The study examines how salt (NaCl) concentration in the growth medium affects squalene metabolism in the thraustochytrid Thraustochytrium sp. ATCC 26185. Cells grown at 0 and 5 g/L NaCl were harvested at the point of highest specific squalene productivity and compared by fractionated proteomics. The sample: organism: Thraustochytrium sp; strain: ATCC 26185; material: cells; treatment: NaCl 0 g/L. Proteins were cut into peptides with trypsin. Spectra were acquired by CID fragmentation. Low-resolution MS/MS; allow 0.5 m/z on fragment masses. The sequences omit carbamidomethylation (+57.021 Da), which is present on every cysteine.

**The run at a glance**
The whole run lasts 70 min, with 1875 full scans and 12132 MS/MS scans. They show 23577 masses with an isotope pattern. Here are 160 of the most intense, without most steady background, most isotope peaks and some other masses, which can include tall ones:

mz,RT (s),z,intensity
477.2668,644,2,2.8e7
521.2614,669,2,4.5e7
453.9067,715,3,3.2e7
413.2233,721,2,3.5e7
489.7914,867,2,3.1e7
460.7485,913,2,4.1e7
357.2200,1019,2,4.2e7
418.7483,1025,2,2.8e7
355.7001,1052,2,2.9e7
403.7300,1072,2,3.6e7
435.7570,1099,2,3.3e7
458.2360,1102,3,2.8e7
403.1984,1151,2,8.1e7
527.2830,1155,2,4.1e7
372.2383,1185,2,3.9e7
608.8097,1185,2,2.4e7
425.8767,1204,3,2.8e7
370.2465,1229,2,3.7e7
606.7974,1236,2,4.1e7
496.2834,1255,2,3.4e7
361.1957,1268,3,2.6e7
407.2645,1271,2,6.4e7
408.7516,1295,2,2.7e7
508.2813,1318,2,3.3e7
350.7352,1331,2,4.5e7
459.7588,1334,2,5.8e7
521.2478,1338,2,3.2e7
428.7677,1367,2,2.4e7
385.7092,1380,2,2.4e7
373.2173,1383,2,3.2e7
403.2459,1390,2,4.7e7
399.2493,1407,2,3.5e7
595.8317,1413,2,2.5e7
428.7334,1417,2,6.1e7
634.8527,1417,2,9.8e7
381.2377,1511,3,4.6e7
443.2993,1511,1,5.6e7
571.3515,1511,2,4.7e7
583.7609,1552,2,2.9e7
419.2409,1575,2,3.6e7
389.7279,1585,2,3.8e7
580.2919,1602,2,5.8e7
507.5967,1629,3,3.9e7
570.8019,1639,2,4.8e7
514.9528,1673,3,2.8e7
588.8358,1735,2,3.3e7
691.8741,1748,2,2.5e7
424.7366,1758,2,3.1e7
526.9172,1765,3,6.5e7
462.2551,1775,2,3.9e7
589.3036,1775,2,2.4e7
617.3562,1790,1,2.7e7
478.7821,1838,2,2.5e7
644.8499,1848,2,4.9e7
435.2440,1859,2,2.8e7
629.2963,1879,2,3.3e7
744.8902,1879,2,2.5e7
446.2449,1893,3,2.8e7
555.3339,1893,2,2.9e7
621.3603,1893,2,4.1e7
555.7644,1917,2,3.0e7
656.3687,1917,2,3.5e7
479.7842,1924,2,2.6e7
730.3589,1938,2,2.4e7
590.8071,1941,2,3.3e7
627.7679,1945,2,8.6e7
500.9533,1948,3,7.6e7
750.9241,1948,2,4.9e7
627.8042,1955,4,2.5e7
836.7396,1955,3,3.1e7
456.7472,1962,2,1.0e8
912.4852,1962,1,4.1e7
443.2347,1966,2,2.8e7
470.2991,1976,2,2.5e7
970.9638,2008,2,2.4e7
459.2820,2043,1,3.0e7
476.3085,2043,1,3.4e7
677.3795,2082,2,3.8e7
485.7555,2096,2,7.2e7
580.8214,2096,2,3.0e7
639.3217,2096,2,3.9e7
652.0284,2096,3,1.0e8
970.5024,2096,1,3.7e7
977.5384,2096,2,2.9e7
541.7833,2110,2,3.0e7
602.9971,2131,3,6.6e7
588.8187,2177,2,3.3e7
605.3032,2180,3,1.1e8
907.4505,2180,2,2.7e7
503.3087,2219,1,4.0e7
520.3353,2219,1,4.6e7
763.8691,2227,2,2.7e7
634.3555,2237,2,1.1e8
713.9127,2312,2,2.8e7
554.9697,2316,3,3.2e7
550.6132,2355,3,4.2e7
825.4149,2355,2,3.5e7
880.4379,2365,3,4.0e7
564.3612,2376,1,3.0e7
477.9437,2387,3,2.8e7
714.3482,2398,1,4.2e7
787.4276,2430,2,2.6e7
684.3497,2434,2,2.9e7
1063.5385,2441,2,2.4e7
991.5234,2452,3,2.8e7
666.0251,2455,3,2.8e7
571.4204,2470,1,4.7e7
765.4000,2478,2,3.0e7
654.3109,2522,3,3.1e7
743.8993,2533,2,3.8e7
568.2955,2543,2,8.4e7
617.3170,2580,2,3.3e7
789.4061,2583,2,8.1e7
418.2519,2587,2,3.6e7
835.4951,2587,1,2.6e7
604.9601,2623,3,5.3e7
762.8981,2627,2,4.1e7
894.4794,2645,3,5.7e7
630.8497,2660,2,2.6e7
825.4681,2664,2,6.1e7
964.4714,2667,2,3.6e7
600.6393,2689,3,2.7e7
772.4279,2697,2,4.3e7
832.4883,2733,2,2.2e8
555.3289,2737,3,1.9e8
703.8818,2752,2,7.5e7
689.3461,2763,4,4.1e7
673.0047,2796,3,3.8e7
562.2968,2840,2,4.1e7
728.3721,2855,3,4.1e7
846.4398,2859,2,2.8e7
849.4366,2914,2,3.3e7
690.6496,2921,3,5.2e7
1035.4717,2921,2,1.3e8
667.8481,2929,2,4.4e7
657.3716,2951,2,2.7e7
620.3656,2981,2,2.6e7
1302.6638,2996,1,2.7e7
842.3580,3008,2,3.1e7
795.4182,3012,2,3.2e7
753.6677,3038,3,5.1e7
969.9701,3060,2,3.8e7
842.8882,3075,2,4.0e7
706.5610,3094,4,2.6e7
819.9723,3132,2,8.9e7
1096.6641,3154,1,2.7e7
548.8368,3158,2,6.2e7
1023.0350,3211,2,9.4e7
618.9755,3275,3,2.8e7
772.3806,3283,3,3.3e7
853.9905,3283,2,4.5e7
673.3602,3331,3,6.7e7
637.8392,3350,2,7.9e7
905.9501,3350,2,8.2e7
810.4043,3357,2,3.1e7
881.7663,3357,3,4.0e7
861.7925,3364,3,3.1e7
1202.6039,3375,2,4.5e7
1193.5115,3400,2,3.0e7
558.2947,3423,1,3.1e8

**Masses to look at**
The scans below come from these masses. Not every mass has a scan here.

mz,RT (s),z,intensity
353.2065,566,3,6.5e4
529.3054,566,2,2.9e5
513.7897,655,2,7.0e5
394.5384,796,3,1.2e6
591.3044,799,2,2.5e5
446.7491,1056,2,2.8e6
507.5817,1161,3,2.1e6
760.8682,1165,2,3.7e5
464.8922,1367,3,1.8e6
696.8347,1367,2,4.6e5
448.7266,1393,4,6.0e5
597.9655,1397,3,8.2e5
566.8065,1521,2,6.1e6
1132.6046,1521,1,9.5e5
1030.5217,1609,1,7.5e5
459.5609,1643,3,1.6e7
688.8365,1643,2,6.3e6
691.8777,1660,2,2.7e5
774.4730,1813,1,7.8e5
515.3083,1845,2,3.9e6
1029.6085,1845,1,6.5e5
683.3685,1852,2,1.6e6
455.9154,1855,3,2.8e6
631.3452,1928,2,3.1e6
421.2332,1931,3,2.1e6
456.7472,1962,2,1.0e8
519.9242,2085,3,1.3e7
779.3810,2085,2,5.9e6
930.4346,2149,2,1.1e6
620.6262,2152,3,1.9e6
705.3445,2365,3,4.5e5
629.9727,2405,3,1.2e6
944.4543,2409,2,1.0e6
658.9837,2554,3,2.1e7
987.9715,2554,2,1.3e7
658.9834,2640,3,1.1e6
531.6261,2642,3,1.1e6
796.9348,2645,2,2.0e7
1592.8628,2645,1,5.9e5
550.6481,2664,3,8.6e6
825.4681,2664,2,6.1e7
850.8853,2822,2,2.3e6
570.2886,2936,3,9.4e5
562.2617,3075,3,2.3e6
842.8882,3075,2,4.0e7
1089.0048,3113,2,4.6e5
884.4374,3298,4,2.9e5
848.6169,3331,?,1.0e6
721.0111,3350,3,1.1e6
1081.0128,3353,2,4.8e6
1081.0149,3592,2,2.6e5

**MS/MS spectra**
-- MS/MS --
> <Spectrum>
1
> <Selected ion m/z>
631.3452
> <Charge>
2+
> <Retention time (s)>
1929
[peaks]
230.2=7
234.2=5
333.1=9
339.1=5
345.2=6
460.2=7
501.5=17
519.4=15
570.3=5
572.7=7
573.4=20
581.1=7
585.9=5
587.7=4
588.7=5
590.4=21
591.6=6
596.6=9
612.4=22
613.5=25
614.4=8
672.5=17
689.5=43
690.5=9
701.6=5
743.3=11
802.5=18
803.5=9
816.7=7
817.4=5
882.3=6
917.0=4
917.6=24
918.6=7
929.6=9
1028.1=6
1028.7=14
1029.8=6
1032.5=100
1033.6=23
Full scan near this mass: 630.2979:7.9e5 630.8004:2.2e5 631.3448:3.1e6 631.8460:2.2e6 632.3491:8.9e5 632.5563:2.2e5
Fragment ions: 230.2 b(2)+, 234.2 y(2)+, 333.1 y(3)+, 345.2 b(3)+, 460.2 b(4)+, 519.4 y(4)+, 573.4 b(5)+, 581.1 y(10)++, 590.4 y(5)+, 591.6 y(5)+ M+1, 672.5 b(6)+, 689.5 y(6)+, 690.5 y(6)+ M+1, 743.3 b(7)+, 802.5 y(7)+, 803.5 y(7)+ M+1, 917.6 y(8)+, 918.6 y(8)+ M+1, 929.6 b(8)+, 1028.7 b(9)+, 1029.8 b(9)+ M+1, 1032.5 y(9)+, 1033.6 y(9)+ M+1
Candidates, best first:
  TKDDIVAWVSK	very strong

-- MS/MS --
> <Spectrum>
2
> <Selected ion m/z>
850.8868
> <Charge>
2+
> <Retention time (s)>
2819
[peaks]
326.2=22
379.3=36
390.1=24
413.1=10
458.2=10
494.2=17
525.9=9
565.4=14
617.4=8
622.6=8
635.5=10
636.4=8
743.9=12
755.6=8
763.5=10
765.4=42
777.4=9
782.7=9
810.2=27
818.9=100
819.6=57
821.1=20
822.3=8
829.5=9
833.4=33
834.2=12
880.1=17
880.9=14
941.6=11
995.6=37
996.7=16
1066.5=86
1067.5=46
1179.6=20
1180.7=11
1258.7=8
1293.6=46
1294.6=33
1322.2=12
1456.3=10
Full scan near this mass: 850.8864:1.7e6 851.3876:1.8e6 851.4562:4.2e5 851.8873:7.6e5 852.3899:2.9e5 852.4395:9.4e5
Fragment ions: 379.3 y(3)+, 390.1 b(3)-H2O+, 494.2 y(4)+, 565.4 y(5)+, 617.4 b(5)-H2O+, 635.5 b(5)+, 765.4 y(7)+, 777.4 y(14)++, 821.1 b(7)+, 822.3 b(7)+ M+1, 995.6 y(9)+, 996.7 y(9)+ M+1, 1066.5 y(10)+, 1067.5 y(10)+ M+1, 1179.6 y(11)+, 1180.7 y(11)+ M+1, 1293.6 y(12)+, 1294.6 y(12)+ M+1
Candidates, best first:
  M(ox)PYNIADDSLADFGR	very strong

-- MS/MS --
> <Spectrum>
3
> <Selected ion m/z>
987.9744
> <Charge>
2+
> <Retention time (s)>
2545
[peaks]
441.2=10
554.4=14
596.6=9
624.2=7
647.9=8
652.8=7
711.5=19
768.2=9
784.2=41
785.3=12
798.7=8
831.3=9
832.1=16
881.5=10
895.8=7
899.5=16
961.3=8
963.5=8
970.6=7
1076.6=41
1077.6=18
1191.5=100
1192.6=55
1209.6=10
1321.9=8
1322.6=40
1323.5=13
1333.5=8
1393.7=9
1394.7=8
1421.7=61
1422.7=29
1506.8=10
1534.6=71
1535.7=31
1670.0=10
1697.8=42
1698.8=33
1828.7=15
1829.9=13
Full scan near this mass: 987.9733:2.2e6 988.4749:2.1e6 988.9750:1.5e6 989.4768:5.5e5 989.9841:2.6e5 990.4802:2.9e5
Fragment ions: 441.2 y(3)+, 554.4 y(4)+, 596.6 b(10)++, 624.2 b(6)-H2O+, 652.8 b(11)-H2O++, 711.5 b(12)++, 768.2 b(13)++, 784.2 y(6)+, 785.3 y(6)+ M+1, 831.3 y(13)++, 881.5 y(7)-H2O+, 895.8 y(14)++, 899.5 y(7)+, 1076.6 b(9)+, 1077.6 b(9)+ M+1, 1191.5 b(10)+, 1192.6 b(10)+ M+1, 1322.6 b(11)+, 1323.5 b(11)+ M+1, 1333.5 y(10)+, 1393.7 a(12)+, 1421.7 b(12)+, 1422.7 b(12)+ M+1, 1506.8 a(13)+, 1534.6 b(13)+, 1535.7 b(13)+ M+1, 1697.8 b(14)+, 1698.8 b(14)+ M+1, 1828.7 b(15)+, 1829.9 b(15)+ M+1
Candidates, best first:
  LAEQAERYDDMVLYMK	very strong

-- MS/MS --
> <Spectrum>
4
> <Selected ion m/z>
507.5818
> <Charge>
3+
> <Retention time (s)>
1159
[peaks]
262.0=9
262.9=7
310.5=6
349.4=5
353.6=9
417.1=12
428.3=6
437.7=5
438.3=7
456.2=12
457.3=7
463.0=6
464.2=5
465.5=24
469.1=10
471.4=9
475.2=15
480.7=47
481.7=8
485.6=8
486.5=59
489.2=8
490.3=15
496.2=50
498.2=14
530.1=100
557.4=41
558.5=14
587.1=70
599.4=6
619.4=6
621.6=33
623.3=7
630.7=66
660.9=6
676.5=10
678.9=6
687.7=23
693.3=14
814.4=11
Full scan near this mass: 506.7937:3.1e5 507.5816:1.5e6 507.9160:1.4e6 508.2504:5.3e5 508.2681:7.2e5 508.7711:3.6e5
Fragment ions: 262.0 b(2)+, 310.5 y(5)++, 353.6 y(9)+++, 417.1 y(7)++, 463.0 b(4)+, 530.1 y(9)++, 587.1 y(10)++, 619.4 y(5)+, 630.7 y(11)++, 676.5 y(6)+, 687.7 y(12)++, 814.4 y(7)-H2O+
Candidates, best first:
  M(ox)NSNPERGPFSLR	strong

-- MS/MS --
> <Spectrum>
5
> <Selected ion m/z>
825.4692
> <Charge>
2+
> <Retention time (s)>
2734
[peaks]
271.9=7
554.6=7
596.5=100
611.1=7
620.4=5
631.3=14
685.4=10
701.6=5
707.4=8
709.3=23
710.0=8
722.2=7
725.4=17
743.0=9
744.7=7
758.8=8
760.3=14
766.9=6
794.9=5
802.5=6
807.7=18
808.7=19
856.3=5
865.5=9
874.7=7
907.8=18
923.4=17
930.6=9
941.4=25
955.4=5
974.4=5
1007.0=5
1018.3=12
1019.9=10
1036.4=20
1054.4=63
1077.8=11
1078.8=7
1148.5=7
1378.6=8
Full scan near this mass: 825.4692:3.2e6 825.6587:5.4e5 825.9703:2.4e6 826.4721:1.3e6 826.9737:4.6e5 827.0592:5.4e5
Fragment ions: 271.9 y(2)+, 596.5 y(6)+, 709.3 y(7)+, 725.4 y(15)++ or b(8)-H2O+, 743.0 b(8)+, 923.4 b(10)-H2O+, 941.4 b(10)+, 1036.4 b(11)-H2O+, 1054.4 b(11)+, 1378.6 b(15)+
Candidates, best first:
  EALAGSDVVVIPAGVPR	strong

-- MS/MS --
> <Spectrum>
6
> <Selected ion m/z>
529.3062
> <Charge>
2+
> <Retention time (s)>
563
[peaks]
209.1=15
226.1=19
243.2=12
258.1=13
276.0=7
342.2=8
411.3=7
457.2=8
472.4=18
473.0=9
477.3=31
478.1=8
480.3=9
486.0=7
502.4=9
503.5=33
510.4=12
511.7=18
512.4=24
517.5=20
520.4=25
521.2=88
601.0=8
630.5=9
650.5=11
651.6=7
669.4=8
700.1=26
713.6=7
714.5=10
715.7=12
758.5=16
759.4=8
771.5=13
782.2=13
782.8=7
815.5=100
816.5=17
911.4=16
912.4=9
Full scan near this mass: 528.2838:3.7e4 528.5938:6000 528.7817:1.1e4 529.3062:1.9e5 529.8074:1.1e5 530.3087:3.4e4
Fragment ions: 226.1 b(2)-NH3+, 243.2 b(2)+, 258.1 y(2)-H2O+, 276.0 y(2)+, 411.3 b(4)-NH3+, 472.4 y(8)++, 502.4 y(4)+, 520.4 parent-H2O++, 521.2 parent-NH3++, 630.5 y(5)+, 669.4 b(6)+, 758.5 y(6)+, 759.4 y(6)+ M+1, 815.5 y(7)+, 816.5 y(7)+ M+1, 911.4 b(8)+, 912.4 b(8)+ M+1
Candidates, best first:
  NKGQQLLEK	very strong

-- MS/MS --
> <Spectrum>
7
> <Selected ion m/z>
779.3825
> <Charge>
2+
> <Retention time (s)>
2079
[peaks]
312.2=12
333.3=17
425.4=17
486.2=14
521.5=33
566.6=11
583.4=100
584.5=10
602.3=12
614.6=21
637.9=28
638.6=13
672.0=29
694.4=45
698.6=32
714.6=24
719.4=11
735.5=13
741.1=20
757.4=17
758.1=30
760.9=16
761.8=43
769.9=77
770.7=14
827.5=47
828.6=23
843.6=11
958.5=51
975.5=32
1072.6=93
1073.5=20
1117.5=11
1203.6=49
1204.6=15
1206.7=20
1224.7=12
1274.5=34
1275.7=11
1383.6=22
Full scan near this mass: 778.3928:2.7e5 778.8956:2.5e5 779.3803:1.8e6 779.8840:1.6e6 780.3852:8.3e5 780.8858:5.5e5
Fragment ions: 312.2 y(2)+, 425.4 y(3)+, 486.2 b(5)+, 583.4 y(5)+, 584.5 y(5)+ M+1, 602.3 y(10)++, 637.9 y(11)++, 694.4 y(12)++, 698.6 y(6)+, 827.5 y(7)+, 828.6 y(7)+ M+1, 958.5 y(8)+, 975.5 b(9)+, 1072.6 y(9)+, 1073.5 y(9)+ M+1, 1203.6 y(10)+, 1204.6 y(10)+ M+1, 1274.5 y(11)+, 1275.7 y(11)+ M+1, 1383.6 b(13)+
Candidates, best first:
  GIIAMNMEDGTLHR	very strong

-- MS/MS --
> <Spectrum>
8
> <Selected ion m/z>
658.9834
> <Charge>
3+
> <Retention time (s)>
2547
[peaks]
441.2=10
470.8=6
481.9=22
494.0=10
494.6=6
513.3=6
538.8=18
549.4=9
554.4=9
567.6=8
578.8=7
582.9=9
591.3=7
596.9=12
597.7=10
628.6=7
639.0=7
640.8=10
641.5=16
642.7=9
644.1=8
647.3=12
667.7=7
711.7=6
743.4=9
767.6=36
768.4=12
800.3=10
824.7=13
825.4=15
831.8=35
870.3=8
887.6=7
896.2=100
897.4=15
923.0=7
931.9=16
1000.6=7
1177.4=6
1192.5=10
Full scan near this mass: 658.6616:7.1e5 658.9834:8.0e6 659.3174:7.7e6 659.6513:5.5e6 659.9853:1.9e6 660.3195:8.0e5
Same neutral mass as scan 3, in a different charge state and at about the same time. The peaks in common include that scan's b(12)++, b(13)++, y(3)+, y(4)+ and y(14)++.
Fragment ions: 441.2 y(3)+, 513.3 b(5)+, 538.8 b(9)++, 554.4 y(4)+, 667.7 y(10)++, 711.7 b(12)++, 767.6 y(12)++, 768.4 b(13)++, 831.8 y(13)++, 896.2 y(14)++, 931.9 y(15)++, 1177.4 y(9)+
Candidates, best first:
  LAEQAERYDDMVLYMK	very strong

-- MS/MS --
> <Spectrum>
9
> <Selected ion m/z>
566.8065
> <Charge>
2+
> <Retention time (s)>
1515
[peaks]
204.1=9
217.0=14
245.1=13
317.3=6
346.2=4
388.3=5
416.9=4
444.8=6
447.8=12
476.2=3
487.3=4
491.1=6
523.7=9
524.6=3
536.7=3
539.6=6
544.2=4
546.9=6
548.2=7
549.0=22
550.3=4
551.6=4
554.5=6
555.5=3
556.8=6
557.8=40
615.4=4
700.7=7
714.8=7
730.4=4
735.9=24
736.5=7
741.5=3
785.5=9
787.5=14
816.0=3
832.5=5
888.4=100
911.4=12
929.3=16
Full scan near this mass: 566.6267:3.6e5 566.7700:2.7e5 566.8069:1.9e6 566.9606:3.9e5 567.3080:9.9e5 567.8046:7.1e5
Fragment ions: 204.1 y(2)+, 217.0 a(2)+, 245.1 b(2)+, 317.3 y(3)+, 346.2 b(3)+, 388.3 y(4)+, 444.8 y(9)++, 487.3 y(5)+, 557.8 parent-H2O++, 615.4 y(6)+, 730.4 y(7)+, 787.5 y(8)+, 888.4 y(9)+, 911.4 b(9)-H2O+, 929.3 b(9)+
Candidates, best first:
  MITGDQVAIGK	very strong

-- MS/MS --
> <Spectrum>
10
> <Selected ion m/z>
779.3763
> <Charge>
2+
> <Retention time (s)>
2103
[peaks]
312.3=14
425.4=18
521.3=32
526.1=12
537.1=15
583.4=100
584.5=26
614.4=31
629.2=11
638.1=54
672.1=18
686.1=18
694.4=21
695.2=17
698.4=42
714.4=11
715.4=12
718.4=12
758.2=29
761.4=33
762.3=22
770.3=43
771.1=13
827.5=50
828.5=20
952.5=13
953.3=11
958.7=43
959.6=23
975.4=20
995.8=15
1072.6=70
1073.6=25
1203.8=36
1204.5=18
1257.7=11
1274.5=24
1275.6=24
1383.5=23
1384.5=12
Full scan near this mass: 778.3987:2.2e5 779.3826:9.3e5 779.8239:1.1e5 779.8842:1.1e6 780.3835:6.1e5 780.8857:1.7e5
Same precursor as scan 7 and at about the same time. Recurring here: that scan's y(6)+, y(7)+, y(8)+, y(9)+, y(10)+, y(11)+, y(11)++ and y(12)++.
Fragment ions: 312.3 y(2)+, 425.4 y(3)+, 537.1 y(9)++, 583.4 y(5)+, 584.5 y(5)+ M+1, 638.1 y(11)++, 694.4 y(12)++, 698.4 y(6)+, 714.4 b(7)-NH3+, 770.3 parent-H2O++, 827.5 y(7)+, 828.5 y(7)+ M+1, 958.7 y(8)+, 959.6 y(8)+ M+1, 975.4 b(9)+, 1072.6 y(9)+, 1073.6 y(9)+ M+1, 1203.8 y(10)+, 1274.5 y(11)+, 1383.5 b(13)+, 1384.5 b(13)+ M+1
Candidates, best first:
  GIIAMNMEDGTLHR	very strong

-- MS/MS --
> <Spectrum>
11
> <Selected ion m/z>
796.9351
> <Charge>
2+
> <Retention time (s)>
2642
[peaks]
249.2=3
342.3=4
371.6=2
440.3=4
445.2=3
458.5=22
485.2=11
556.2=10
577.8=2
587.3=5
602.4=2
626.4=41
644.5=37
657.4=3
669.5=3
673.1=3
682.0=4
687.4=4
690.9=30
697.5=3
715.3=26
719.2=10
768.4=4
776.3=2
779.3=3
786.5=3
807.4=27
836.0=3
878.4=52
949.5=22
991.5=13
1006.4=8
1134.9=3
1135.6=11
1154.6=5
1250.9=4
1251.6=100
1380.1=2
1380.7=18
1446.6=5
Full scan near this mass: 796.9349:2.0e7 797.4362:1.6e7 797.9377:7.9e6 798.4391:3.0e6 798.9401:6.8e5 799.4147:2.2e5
Fragment ions: 342.3 b(3)+, 440.3 y(4)-H2O+, 577.8 y(10)++, 587.3 y(5)+, 602.4 b(5)+, 626.4 y(11)++, 644.5 y(6)+, 687.4 a(6)+, 690.9 y(12)++, 697.5 b(6)-H2O+, 715.3 b(6)+, 768.4 b(7)-H2O+, 786.5 b(7)+, 807.4 y(7)+, 878.4 y(8)+, 949.5 b(8)+, 991.5 y(9)+, 1006.4 b(9)+, 1135.6 b(10)+, 1154.6 y(10)+, 1251.6 y(11)+, 1380.7 y(12)+, 1446.6 b(13)+
Candidates, best first:
  LVEPYIAYGEPTLK	very strong

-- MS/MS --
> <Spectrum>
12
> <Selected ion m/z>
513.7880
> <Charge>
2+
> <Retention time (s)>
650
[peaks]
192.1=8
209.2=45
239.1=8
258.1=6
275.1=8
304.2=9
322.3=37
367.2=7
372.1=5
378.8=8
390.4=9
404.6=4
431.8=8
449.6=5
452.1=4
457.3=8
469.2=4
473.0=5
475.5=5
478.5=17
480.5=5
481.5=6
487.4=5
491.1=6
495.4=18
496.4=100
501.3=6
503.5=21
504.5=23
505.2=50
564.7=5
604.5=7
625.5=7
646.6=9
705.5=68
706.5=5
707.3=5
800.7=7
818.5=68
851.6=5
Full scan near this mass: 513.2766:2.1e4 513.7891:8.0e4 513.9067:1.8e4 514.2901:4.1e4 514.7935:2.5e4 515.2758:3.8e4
Fragment ions: 209.2 b(2)+, 304.2 b(3)-H2O+, 322.3 b(3)+, 390.4 y(3)+, 478.5 y(8)++, 503.5 y(4)+, 505.2 parent-H2O++, 604.5 y(5)+, 705.5 y(6)+, 706.5 y(6)+ M+1, 800.7 y(7)-H2O+, 818.5 y(7)+
Candidates, best first:
  AHLTTLQSR	very strong

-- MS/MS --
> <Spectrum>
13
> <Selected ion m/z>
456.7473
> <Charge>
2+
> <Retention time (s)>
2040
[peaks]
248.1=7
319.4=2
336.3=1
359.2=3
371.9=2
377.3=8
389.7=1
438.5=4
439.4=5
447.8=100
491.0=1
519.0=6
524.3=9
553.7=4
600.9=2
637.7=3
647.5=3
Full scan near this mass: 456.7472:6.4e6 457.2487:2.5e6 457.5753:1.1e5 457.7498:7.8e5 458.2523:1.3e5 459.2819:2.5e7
Fragment ions: 359.2 y(3)-H2O+, 377.3 y(3)+, 447.8 parent-H2O++, 524.3 y(4)+, 647.5 b(5)-H2O+
Candidates, best first:
  QFLFETK	moderate

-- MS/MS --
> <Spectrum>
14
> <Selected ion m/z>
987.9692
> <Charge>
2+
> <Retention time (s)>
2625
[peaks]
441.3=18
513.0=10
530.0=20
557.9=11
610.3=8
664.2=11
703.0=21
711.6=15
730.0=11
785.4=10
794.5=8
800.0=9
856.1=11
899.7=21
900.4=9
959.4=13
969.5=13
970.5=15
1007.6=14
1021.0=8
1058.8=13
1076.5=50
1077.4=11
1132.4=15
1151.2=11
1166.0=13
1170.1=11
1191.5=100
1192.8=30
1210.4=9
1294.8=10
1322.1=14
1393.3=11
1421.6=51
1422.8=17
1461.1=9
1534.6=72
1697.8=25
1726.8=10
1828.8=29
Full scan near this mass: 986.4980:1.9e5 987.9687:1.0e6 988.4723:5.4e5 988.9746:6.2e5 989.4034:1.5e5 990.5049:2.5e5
The same neutral mass as scan 8, in a different charge state. Recurring here: that scan's b(5)+, b(12)++ and y(3)+.
Fragment ions: 441.3 y(3)+, 513.0 b(5)+, 711.6 b(12)++, 1076.5 b(9)+, 1077.4 b(9)+ M+1, 1191.5 b(10)+, 1421.6 b(12)+, 1534.6 b(13)+, 1697.8 b(14)+, 1828.8 b(15)+
Candidates, best first:
  LAEQAERYDDMVLYMK	very strong

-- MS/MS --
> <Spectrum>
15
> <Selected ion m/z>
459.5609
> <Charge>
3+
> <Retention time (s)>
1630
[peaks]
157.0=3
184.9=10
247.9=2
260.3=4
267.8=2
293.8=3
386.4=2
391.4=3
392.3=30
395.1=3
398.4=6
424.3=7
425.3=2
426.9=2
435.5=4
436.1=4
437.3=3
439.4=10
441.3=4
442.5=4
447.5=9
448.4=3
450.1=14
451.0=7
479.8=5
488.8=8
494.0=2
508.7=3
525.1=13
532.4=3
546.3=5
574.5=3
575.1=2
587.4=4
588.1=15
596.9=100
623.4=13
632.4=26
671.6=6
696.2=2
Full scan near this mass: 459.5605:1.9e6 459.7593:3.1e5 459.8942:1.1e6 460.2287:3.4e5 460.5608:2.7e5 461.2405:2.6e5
Fragment ions: 184.9 b(2)+, 392.3 y(10)-H2O+++, 395.1 y(3)+, 424.3 y(7)++, 488.8 y(8)++, 532.4 y(4)+, 588.1 y(10)-H2O++, 596.9 y(10)++, 623.4 y(11)-H2O++, 632.4 y(11)++
Candidates, best first:
  LASEELAMHYGR	very strong

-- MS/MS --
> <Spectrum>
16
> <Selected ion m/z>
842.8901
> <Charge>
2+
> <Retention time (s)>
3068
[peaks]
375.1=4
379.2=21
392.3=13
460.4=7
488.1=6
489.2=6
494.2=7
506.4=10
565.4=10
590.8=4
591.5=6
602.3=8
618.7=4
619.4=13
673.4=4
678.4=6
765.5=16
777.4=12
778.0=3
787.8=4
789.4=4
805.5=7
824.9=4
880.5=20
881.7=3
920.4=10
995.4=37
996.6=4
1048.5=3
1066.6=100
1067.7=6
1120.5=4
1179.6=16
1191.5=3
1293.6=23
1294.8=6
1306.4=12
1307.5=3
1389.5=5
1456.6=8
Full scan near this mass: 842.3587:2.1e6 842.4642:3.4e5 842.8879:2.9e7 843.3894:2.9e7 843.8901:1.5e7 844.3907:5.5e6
Compared with scan 2, this peptide measures about 15.99 Da lighter. Recurring here: scan 2's y(3)+, y(4)+, y(5)+, y(7)+, y(9)+, y(10)+, y(11)+ and y(12)+. Shifted by that mass: scan 2's b(5)+ to 619.4, b(7)+ to 805.5.
Fragment ions: 379.2 y(3)+, 392.3 b(3)+, 488.1 b(4)-H2O+, 489.2 b(4)-NH3+, 494.2 y(4)+, 506.4 b(4)+, 565.4 y(5)+, 591.5 a(5)+, 602.3 b(5)-NH3+, 619.4 b(5)+, 673.4 b(6)-NH3+, 678.4 y(6)+, 765.5 y(7)+, 777.4 y(14)++ or a(7)+, 805.5 b(7)+, 880.5 y(8)+, 881.7 y(8)+ M+1, 920.4 b(8)+, 995.4 y(9)+, 996.6 y(9)+ M+1, 1048.5 y(10)-H2O+, 1066.6 y(10)+, 1067.7 y(10)+ M+1, 1120.5 b(10)+, 1179.6 y(11)+, 1191.5 b(11)+, 1293.6 y(12)+, 1306.4 b(12)+, 1307.5 b(12)+ M+1, 1456.6 y(13)+
Candidates, best first:
  MPYNIADDSLADFGR	very strong

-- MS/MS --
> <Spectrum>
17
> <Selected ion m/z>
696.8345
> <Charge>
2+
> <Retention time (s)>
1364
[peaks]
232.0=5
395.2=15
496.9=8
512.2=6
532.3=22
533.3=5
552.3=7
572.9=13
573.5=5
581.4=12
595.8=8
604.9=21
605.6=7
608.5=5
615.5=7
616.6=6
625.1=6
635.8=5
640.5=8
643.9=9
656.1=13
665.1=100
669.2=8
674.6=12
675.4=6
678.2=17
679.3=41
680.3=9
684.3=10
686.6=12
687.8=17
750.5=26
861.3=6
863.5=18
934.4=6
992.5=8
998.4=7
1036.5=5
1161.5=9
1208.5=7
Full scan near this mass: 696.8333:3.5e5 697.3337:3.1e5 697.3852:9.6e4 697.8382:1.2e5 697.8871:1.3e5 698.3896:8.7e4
Against scan 15, this peptide measures about 15.99 Da heavier. Shared peaks include scan 15's y(3)+ and y(4)+. Shifted by that mass, divided by the ion's charge: scan 15's y(8)++ to 496.9, y(10)++ to 604.9, y(11)++ to 640.5.
Fragment ions: 395.2 y(3)+, 496.9 y(8)++, 512.2 b(5)-H2O+, 532.3 y(4)+, 533.3 y(4)+ M+1, 552.3 y(9)-H2O++, 581.4 b(10)++, 595.8 y(10)-H2O++, 604.9 y(10)++, 640.5 y(11)++, 679.3 y(5)+, 680.3 y(5)+ M+1, 687.8 parent-H2O++, 750.5 y(6)+, 861.3 b(8)+, 863.5 y(7)+, 992.5 y(8)+, 998.4 b(9)+, 1161.5 b(10)+, 1208.5 y(10)+
Candidates, best first:
  LASEELAM(ox)HYGR	very strong

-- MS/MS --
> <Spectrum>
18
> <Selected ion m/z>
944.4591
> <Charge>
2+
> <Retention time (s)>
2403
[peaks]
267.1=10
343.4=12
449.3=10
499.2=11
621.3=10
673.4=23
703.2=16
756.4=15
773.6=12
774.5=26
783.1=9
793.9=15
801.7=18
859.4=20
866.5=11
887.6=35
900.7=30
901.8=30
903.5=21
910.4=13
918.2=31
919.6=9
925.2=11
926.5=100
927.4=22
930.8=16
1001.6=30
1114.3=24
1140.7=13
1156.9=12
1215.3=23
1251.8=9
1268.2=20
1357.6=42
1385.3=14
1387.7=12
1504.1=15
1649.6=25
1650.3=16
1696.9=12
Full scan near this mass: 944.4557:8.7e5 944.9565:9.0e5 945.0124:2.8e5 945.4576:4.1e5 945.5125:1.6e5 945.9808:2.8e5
Fragment ions: 673.4 y(6)+, 756.4 b(6)-H2O+, 774.5 b(6)+, 859.4 a(7)+, 887.6 b(7)+, 1001.6 y(9)+, 1357.6 y(12)+, 1649.6 y(14)+, 1696.9 b(15)-NH3+
Candidates, best first:
  THEYGWLAEQAVEQAR	very strong

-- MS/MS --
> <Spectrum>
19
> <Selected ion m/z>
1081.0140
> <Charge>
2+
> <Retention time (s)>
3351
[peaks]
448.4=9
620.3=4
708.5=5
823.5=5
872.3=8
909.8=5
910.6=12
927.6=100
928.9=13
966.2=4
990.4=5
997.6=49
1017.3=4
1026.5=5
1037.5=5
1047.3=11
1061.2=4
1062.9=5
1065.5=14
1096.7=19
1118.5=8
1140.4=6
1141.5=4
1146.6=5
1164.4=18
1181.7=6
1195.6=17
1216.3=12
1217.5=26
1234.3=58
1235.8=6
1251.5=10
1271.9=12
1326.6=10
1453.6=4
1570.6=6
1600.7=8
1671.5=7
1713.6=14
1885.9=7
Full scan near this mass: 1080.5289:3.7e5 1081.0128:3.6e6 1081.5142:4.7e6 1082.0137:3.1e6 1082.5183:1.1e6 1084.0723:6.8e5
Fragment ions: 448.4 y(4)+, 708.5 y(6)+, 823.5 y(7)+, 910.6 y(8)+, 966.2 b(9)+, 997.6 y(9)+, 1037.5 a(10)+, 1047.3 b(10)-H2O+, 1065.5 b(10)+, 1096.7 y(10)+, 1146.6 b(11)-H2O+, 1164.4 b(11)+, 1195.6 y(11)+, 1251.5 b(12)+, 1326.6 y(12)+, 1453.6 b(14)+, 1570.6 y(14)+, 1600.7 b(15)+, 1713.6 b(16)+, 1885.9 b(18)+
Candidates, best first:
  GVLGYTDEMVVSSDFIGDTR	very strong

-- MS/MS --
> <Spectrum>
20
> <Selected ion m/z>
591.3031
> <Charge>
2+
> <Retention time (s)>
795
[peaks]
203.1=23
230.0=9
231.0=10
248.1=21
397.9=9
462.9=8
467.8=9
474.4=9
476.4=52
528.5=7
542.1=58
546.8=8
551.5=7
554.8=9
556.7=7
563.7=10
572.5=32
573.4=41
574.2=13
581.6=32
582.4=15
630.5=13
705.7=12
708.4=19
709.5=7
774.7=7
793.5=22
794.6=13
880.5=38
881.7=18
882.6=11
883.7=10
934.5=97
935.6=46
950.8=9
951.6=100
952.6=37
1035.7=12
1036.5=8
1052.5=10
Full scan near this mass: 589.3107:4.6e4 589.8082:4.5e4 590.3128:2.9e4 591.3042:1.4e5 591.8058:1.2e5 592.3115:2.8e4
Fragment ions: 203.1 a(2)+, 231.0 b(2)+, 248.1 y(2)+, 474.4 y(4)+, 476.4 y(8)++, 542.1 y(9)++, 630.5 y(5)+, 708.4 b(6)+, 709.5 b(6)+ M+1, 793.5 y(6)+, 794.6 y(6)+ M+1, 880.5 y(7)+, 881.7 y(7)+ M+1, 934.5 b(8)+, 935.6 b(8)+ M+1, 951.6 y(8)+, 952.6 y(8)+ M+1, 1035.7 b(9)+, 1036.5 b(9)+ M+1
Candidates, best first:
  VMASYRPETK	very strong

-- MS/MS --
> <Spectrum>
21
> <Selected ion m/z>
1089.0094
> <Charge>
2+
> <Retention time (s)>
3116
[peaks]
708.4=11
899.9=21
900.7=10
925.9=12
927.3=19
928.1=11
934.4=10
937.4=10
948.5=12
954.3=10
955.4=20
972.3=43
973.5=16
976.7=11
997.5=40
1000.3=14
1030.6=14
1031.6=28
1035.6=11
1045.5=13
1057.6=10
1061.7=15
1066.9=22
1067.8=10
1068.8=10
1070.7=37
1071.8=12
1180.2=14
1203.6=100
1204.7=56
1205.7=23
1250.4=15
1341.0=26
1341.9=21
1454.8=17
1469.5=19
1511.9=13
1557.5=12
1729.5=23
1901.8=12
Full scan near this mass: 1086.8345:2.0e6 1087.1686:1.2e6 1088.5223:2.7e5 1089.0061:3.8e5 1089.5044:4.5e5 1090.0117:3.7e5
Relative to scan 19, this peptide measures about 15.99 Da heavier. The peaks in common include scan 19's y(6)+ and y(9)+. Moved by the same mass: scan 19's b(11)+ to 1180.2, b(14)+ to 1469.5, b(16)+ to 1729.5, b(18)+ to 1901.8.
Fragment ions: 708.4 y(6)+, 925.9 y(16)++, 954.3 a(9)+ or y(17)++, 997.5 y(9)+, 1180.2 b(11)+, 1469.5 b(14)+, 1729.5 b(16)+, 1901.8 b(18)+
Candidates, best first:
  GVLGYTDEM(ox)VVSSDFIGDTR	strong

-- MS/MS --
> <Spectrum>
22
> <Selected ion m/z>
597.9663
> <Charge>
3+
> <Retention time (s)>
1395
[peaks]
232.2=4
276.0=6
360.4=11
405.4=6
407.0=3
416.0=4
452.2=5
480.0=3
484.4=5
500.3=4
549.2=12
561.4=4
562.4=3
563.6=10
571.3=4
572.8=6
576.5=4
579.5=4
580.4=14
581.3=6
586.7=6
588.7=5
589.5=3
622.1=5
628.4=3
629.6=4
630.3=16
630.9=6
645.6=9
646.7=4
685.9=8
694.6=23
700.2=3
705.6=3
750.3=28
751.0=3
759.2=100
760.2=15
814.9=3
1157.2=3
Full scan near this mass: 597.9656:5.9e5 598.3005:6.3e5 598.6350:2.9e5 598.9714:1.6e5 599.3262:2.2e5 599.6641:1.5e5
Fragment ions: 232.2 y(2)+, 360.4 y(3)+, 405.4 b(3)+, 416.0 y(8)++, 480.0 y(10)++, 549.2 y(16)+++, 588.7 y(5)+, 630.3 y(13)++, 645.6 y(6)+, 646.7 y(6)+ M+1, 694.6 y(14)++, 750.3 y(15)-H2O++, 759.2 y(15)++
Candidates, best first:
  FKEEGGWGANAGLDKGR	very strong

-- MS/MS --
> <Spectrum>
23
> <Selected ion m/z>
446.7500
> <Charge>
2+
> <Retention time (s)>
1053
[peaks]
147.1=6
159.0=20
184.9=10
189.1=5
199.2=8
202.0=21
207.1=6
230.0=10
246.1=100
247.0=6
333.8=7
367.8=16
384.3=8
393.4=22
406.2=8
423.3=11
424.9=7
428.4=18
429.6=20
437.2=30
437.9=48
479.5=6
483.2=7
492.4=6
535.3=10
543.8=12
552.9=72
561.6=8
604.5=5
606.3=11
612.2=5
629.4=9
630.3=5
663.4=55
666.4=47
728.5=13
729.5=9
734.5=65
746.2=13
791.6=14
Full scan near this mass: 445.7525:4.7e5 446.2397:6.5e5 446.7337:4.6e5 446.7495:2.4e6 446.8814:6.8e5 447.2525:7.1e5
Fragment ions: 147.1 y(1)+, 159.0 b(2)+, 202.0 a(3)+, 230.0 b(3)+, 246.1 y(2)+, 367.8 y(7)++, 384.3 b(5)-NH3+, 393.4 y(3)+, 437.9 parent-H2O++, 483.2 b(6)-NH3+, 492.4 y(4)+, 606.3 y(5)+, 629.4 b(7)-H2O+, 663.4 y(6)+, 734.5 y(7)+, 746.2 b(8)+, 791.6 y(8)+
Candidates, best first:
  TGAGNVFVK	very strong

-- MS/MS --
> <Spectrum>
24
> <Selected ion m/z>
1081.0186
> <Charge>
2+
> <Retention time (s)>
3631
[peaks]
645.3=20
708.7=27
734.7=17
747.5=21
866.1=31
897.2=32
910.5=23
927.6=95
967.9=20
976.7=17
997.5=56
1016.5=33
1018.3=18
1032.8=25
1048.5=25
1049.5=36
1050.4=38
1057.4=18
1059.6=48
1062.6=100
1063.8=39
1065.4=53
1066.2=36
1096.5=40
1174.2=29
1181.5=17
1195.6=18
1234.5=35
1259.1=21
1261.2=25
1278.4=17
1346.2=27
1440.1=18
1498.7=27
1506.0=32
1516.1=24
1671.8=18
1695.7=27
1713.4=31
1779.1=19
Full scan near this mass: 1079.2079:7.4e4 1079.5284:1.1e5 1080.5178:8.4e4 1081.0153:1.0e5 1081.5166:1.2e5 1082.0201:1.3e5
Same precursor as scan 19, but 5 min later. The peaks in common include scan 19's b(10)+, y(8)+, y(9)+, y(10)+ and y(11)+.
Fragment ions: 910.5 y(8)+, 997.5 y(9)+, 1065.4 b(10)+, 1066.2 b(10)+ M+1, 1096.5 y(10)+, 1195.6 y(11)+, 1671.8 y(15)+, 1695.7 b(16)-H2O+
Candidates, best first:
  GVLGYTDEMVVSSDFIGDTR	strong

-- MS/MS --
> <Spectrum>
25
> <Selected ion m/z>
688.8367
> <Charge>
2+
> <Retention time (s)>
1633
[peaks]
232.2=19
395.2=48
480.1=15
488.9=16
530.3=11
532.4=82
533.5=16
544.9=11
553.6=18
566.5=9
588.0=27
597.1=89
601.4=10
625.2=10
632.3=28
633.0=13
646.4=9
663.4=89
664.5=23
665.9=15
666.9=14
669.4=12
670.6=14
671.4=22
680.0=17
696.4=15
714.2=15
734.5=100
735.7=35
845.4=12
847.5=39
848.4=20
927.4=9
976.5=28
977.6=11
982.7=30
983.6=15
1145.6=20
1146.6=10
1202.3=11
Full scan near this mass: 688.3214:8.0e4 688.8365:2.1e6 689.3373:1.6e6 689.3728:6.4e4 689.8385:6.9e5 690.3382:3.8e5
The same neutral mass as scan 15, in a different charge state and at about the same time. Recurring here: that scan's y(3)+, y(4)+, y(8)++, y(10)++ and y(11)++.
Fragment ions: 232.2 y(2)+, 395.2 y(3)+, 488.9 y(8)++, 530.3 b(5)+, 532.4 y(4)+, 533.5 y(4)+ M+1, 553.6 y(9)++, 597.1 y(10)++, 625.2 b(6)-H2O+, 632.3 y(11)++, 663.4 y(5)+, 664.5 y(5)+ M+1, 680.0 parent-H2O++, 696.4 b(7)-H2O+, 714.2 b(7)+, 734.5 y(6)+, 845.4 b(8)+, 847.5 y(7)+, 848.4 y(7)+ M+1, 976.5 y(8)+, 977.6 y(8)+ M+1, 982.7 b(9)+, 983.6 b(9)+ M+1, 1145.6 b(10)+, 1146.6 b(10)+ M+1
Candidates, best first:
  LASEELAMHYGR	very strong

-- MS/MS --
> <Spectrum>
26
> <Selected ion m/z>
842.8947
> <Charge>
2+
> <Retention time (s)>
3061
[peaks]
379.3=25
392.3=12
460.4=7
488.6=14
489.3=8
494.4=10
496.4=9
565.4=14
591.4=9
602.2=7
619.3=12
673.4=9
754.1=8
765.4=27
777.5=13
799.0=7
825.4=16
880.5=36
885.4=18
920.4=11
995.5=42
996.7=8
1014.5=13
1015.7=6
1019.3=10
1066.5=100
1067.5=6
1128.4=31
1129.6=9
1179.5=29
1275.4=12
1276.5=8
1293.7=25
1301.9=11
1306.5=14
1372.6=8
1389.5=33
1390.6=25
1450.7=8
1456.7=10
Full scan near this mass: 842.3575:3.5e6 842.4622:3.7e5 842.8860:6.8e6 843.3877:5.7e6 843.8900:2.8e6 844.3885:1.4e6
The same precursor as scan 16 and at about the same time. Recurring here: that scan's y(5)+, y(7)+, y(8)+, y(9)+, y(10)+, y(11)+, y(12)+ and y(13)+.
Fragment ions: 379.3 y(3)+, 392.3 b(3)+, 494.4 y(4)+, 565.4 y(5)+, 591.4 a(5)+, 602.2 b(5)-NH3+, 619.3 b(5)+, 673.4 b(6)-NH3+, 765.4 y(7)+, 777.5 y(14)++ or a(7)+, 880.5 y(8)+, 920.4 b(8)+, 995.5 y(9)+, 1066.5 y(10)+, 1067.5 y(10)+ M+1, 1179.5 y(11)+, 1293.7 y(12)+, 1306.5 b(12)+, 1456.7 y(13)+
Candidates, best first:
  MPYNIADDSLADFGR	strong

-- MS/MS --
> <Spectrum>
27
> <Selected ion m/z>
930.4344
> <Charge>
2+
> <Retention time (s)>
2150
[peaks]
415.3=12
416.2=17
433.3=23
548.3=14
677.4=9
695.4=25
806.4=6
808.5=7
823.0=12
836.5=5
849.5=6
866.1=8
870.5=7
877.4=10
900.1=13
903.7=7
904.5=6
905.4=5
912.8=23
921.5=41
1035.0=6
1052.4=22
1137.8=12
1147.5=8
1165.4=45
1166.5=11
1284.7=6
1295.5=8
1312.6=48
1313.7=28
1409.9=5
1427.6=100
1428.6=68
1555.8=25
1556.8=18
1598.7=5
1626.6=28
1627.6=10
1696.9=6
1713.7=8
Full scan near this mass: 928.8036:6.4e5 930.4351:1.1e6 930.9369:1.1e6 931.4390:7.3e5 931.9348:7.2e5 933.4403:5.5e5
Fragment ions: 415.3 y(4)-H2O+, 416.2 y(4)-NH3+, 433.3 y(4)+, 548.3 y(5)+, 677.4 b(7)+, 695.4 y(6)+, 806.4 b(8)+, 808.5 y(7)+, 823.0 y(14)++, 1052.4 b(10)+, 1147.5 b(11)-H2O+, 1165.4 b(11)+, 1166.5 b(11)+ M+1, 1284.7 a(12)+, 1295.5 b(12)-NH3+, 1312.6 b(12)+, 1313.7 b(12)+ M+1, 1409.9 b(13)-H2O+, 1427.6 b(13)+, 1428.6 b(13)+ M+1, 1555.8 b(14)+, 1556.8 b(14)+ M+1, 1598.7 a(15)+, 1626.6 b(15)+, 1627.6 b(15)+ M+1, 1696.9 b(16)-NH3+
Candidates, best first:
  AGSFGTREDMLFDQASK	very strong

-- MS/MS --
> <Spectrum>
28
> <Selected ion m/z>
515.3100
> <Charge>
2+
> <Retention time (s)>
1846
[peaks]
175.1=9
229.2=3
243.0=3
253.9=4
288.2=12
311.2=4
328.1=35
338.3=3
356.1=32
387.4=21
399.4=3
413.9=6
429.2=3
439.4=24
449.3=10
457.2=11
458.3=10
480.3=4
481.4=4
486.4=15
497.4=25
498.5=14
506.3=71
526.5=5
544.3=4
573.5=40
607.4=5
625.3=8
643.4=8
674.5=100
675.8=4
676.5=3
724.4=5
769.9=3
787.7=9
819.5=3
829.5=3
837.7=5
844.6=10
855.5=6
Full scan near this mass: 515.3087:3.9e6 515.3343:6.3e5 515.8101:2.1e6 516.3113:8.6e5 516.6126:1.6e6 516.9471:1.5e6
Fragment ions: 175.1 y(1)+, 243.0 b(4)+, 288.2 y(2)+, 338.3 b(5)-H2O+, 356.1 b(5)+, 387.4 y(3)+, 429.2 a(6)+, 439.4 b(6)-H2O+, 449.3 y(9)-H2O++, 457.2 b(6)+, 486.4 y(4)+, 506.3 parent-H2O++, 526.5 b(7)-H2O+, 544.3 b(7)+, 573.5 y(5)+, 625.3 b(8)-H2O+, 643.4 b(8)+, 674.5 y(6)+, 724.4 b(9)-H2O+, 787.7 y(7)+, 844.6 y(8)+, 855.5 b(10)+
Candidates, best first:
  GGAGLTSVVLR	very strong

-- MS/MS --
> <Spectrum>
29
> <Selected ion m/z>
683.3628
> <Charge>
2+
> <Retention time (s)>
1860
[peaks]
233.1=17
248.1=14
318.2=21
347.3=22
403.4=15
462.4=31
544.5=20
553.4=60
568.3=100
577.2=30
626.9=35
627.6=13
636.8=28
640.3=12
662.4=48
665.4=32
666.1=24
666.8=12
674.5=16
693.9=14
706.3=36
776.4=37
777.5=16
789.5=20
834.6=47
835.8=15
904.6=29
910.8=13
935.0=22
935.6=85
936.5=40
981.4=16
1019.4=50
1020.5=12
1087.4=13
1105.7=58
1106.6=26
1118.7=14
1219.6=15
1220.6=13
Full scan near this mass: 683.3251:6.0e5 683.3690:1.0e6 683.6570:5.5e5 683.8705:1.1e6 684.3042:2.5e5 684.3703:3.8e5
Fragment ions: 233.1 a(2)+, 248.1 y(2)+, 318.2 b(3)+, 347.3 y(3)+, 403.4 a(4)+, 462.4 y(4)+, 544.5 y(10)-H2O++, 553.4 y(10)++, 577.2 y(5)+, 626.9 y(11)++, 674.5 parent-H2O++, 706.3 y(6)+, 789.5 b(7)+, 834.6 y(7)+, 904.6 b(8)+, 935.6 y(8)+, 936.5 y(8)+ M+1, 1019.4 b(9)+, 1020.5 b(9)+ M+1, 1105.7 y(10)+, 1106.6 y(10)+ M+1, 1118.7 b(10)+, 1219.6 b(11)+, 1220.6 b(11)+ M+1
Candidates, best first:
  LFGLTKEDDVTK	strong

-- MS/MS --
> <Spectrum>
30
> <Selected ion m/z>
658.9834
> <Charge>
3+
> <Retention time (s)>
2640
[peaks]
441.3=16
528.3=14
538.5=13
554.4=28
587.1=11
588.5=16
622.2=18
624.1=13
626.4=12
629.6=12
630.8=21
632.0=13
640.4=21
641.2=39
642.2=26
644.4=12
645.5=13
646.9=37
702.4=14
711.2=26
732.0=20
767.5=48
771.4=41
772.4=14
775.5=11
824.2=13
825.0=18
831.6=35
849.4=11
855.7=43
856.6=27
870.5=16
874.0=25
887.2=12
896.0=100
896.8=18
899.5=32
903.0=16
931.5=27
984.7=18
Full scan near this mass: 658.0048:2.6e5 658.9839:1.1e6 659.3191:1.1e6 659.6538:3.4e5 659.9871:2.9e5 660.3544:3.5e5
The same precursor as scan 8, but 2 min later. The peaks in common include that scan's y(3)+, y(4)+, y(12)++, y(13)++, y(14)++ and y(15)++.
Fragment ions: 441.3 y(3)+, 554.4 y(4)+, 732.0 y(11)++, 767.5 y(12)++, 831.6 y(13)++, 849.4 b(14)++, 896.0 y(14)++, 899.5 y(7)+, 931.5 y(15)++
Candidates, best first:
  LAEQAERYDDMVLYMK	very strong

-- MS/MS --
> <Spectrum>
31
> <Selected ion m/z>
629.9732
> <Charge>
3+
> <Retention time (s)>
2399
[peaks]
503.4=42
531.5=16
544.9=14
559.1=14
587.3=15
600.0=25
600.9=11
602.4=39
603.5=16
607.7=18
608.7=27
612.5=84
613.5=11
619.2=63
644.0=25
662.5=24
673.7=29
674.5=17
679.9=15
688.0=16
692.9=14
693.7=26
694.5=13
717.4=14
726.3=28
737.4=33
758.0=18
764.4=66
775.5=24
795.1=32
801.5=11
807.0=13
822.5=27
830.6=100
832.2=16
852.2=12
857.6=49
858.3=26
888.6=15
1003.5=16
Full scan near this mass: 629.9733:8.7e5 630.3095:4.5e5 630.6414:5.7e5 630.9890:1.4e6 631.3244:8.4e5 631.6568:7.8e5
Fragment ions: 503.4 y(4)+, 602.4 y(5)+, 603.5 y(5)+ M+1, 608.7 b(10)++, 644.0 b(11)++, 693.7 b(12)++, 758.0 b(13)++, 801.5 y(7)+, 857.6 b(15)++
Candidates, best first:
  THEYGWLAEQAVEQAR	strong

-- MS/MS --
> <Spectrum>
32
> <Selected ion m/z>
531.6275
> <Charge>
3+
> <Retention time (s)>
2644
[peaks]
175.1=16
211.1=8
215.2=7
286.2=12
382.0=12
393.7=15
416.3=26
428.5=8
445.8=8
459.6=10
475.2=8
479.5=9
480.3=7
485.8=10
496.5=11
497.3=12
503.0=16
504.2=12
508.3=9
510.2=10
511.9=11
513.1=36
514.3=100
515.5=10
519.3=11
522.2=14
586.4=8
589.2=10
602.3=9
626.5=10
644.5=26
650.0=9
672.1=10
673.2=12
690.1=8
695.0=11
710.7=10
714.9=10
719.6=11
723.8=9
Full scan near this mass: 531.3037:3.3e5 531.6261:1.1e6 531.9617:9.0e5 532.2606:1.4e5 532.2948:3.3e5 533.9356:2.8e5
The same neutral mass as scan 11, at another charge and at about the same time. Recurring here: that scan's b(5)+, y(6)+ and y(11)++.
Fragment ions: 393.7 b(7)++, 475.2 b(8)++, 496.5 y(9)++, 602.3 b(5)+, 626.5 y(11)++, 644.5 y(6)+, 723.8 b(13)++
Candidates, best first:
  LVEPYIAYGEPTLK	strong

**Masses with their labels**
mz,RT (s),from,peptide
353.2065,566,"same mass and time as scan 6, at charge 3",NKGQQLLEK
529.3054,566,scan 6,NKGQQLLEK
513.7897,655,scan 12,AHLTTLQSR
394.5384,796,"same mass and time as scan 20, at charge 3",VMASYRPETK
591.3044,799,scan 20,VMASYRPETK
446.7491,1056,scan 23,TGAGNVFVK
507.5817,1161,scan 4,M(ox)NSNPERGPFSLR
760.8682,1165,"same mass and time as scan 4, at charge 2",M(ox)NSNPERGPFSLR
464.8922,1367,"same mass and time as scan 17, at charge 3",LASEELAM(ox)HYGR
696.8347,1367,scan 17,LASEELAM(ox)HYGR
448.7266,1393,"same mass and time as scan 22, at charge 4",FKEEGGWGANAGLDKGR
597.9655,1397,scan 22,FKEEGGWGANAGLDKGR
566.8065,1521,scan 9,MITGDQVAIGK
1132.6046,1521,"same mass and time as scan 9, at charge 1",MITGDQVAIGK
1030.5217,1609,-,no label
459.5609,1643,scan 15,LASEELAMHYGR
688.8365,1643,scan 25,LASEELAMHYGR
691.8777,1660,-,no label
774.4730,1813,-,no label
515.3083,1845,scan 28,GGAGLTSVVLR
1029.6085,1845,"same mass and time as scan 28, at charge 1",GGAGLTSVVLR
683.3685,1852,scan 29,LFGLTKEDDVTK
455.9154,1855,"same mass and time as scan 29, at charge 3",LFGLTKEDDVTK
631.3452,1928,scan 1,TKDDIVAWVSK
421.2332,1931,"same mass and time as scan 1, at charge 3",TKDDIVAWVSK
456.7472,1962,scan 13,QFLFETK (uncertain)
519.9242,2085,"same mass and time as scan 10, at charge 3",GIIAMNMEDGTLHR
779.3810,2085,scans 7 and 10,GIIAMNMEDGTLHR
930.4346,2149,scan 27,AGSFGTREDMLFDQASK
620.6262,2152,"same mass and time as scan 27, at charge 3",AGSFGTREDMLFDQASK
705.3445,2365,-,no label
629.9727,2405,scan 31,THEYGWLAEQAVEQAR
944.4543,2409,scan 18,THEYGWLAEQAVEQAR
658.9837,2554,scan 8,LAEQAERYDDMVLYMK
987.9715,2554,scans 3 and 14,LAEQAERYDDMVLYMK
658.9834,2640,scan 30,LAEQAERYDDMVLYMK
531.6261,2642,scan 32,LVEPYIAYGEPTLK
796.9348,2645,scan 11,LVEPYIAYGEPTLK
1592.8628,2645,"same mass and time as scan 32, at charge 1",LVEPYIAYGEPTLK
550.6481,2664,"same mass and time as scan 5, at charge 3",EALAGSDVVVIPAGVPR
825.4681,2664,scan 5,EALAGSDVVVIPAGVPR
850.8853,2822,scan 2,M(ox)PYNIADDSLADFGR
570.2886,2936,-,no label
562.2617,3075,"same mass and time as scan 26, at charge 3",MPYNIADDSLADFGR
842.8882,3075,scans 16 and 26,MPYNIADDSLADFGR
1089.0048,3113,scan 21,GVLGYTDEM(ox)VVSSDFIGDTR
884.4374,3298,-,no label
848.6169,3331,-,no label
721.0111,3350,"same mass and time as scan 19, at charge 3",GVLGYTDEMVVSSDFIGDTR
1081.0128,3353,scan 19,GVLGYTDEMVVSSDFIGDTR
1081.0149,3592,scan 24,GVLGYTDEMVVSSDFIGDTR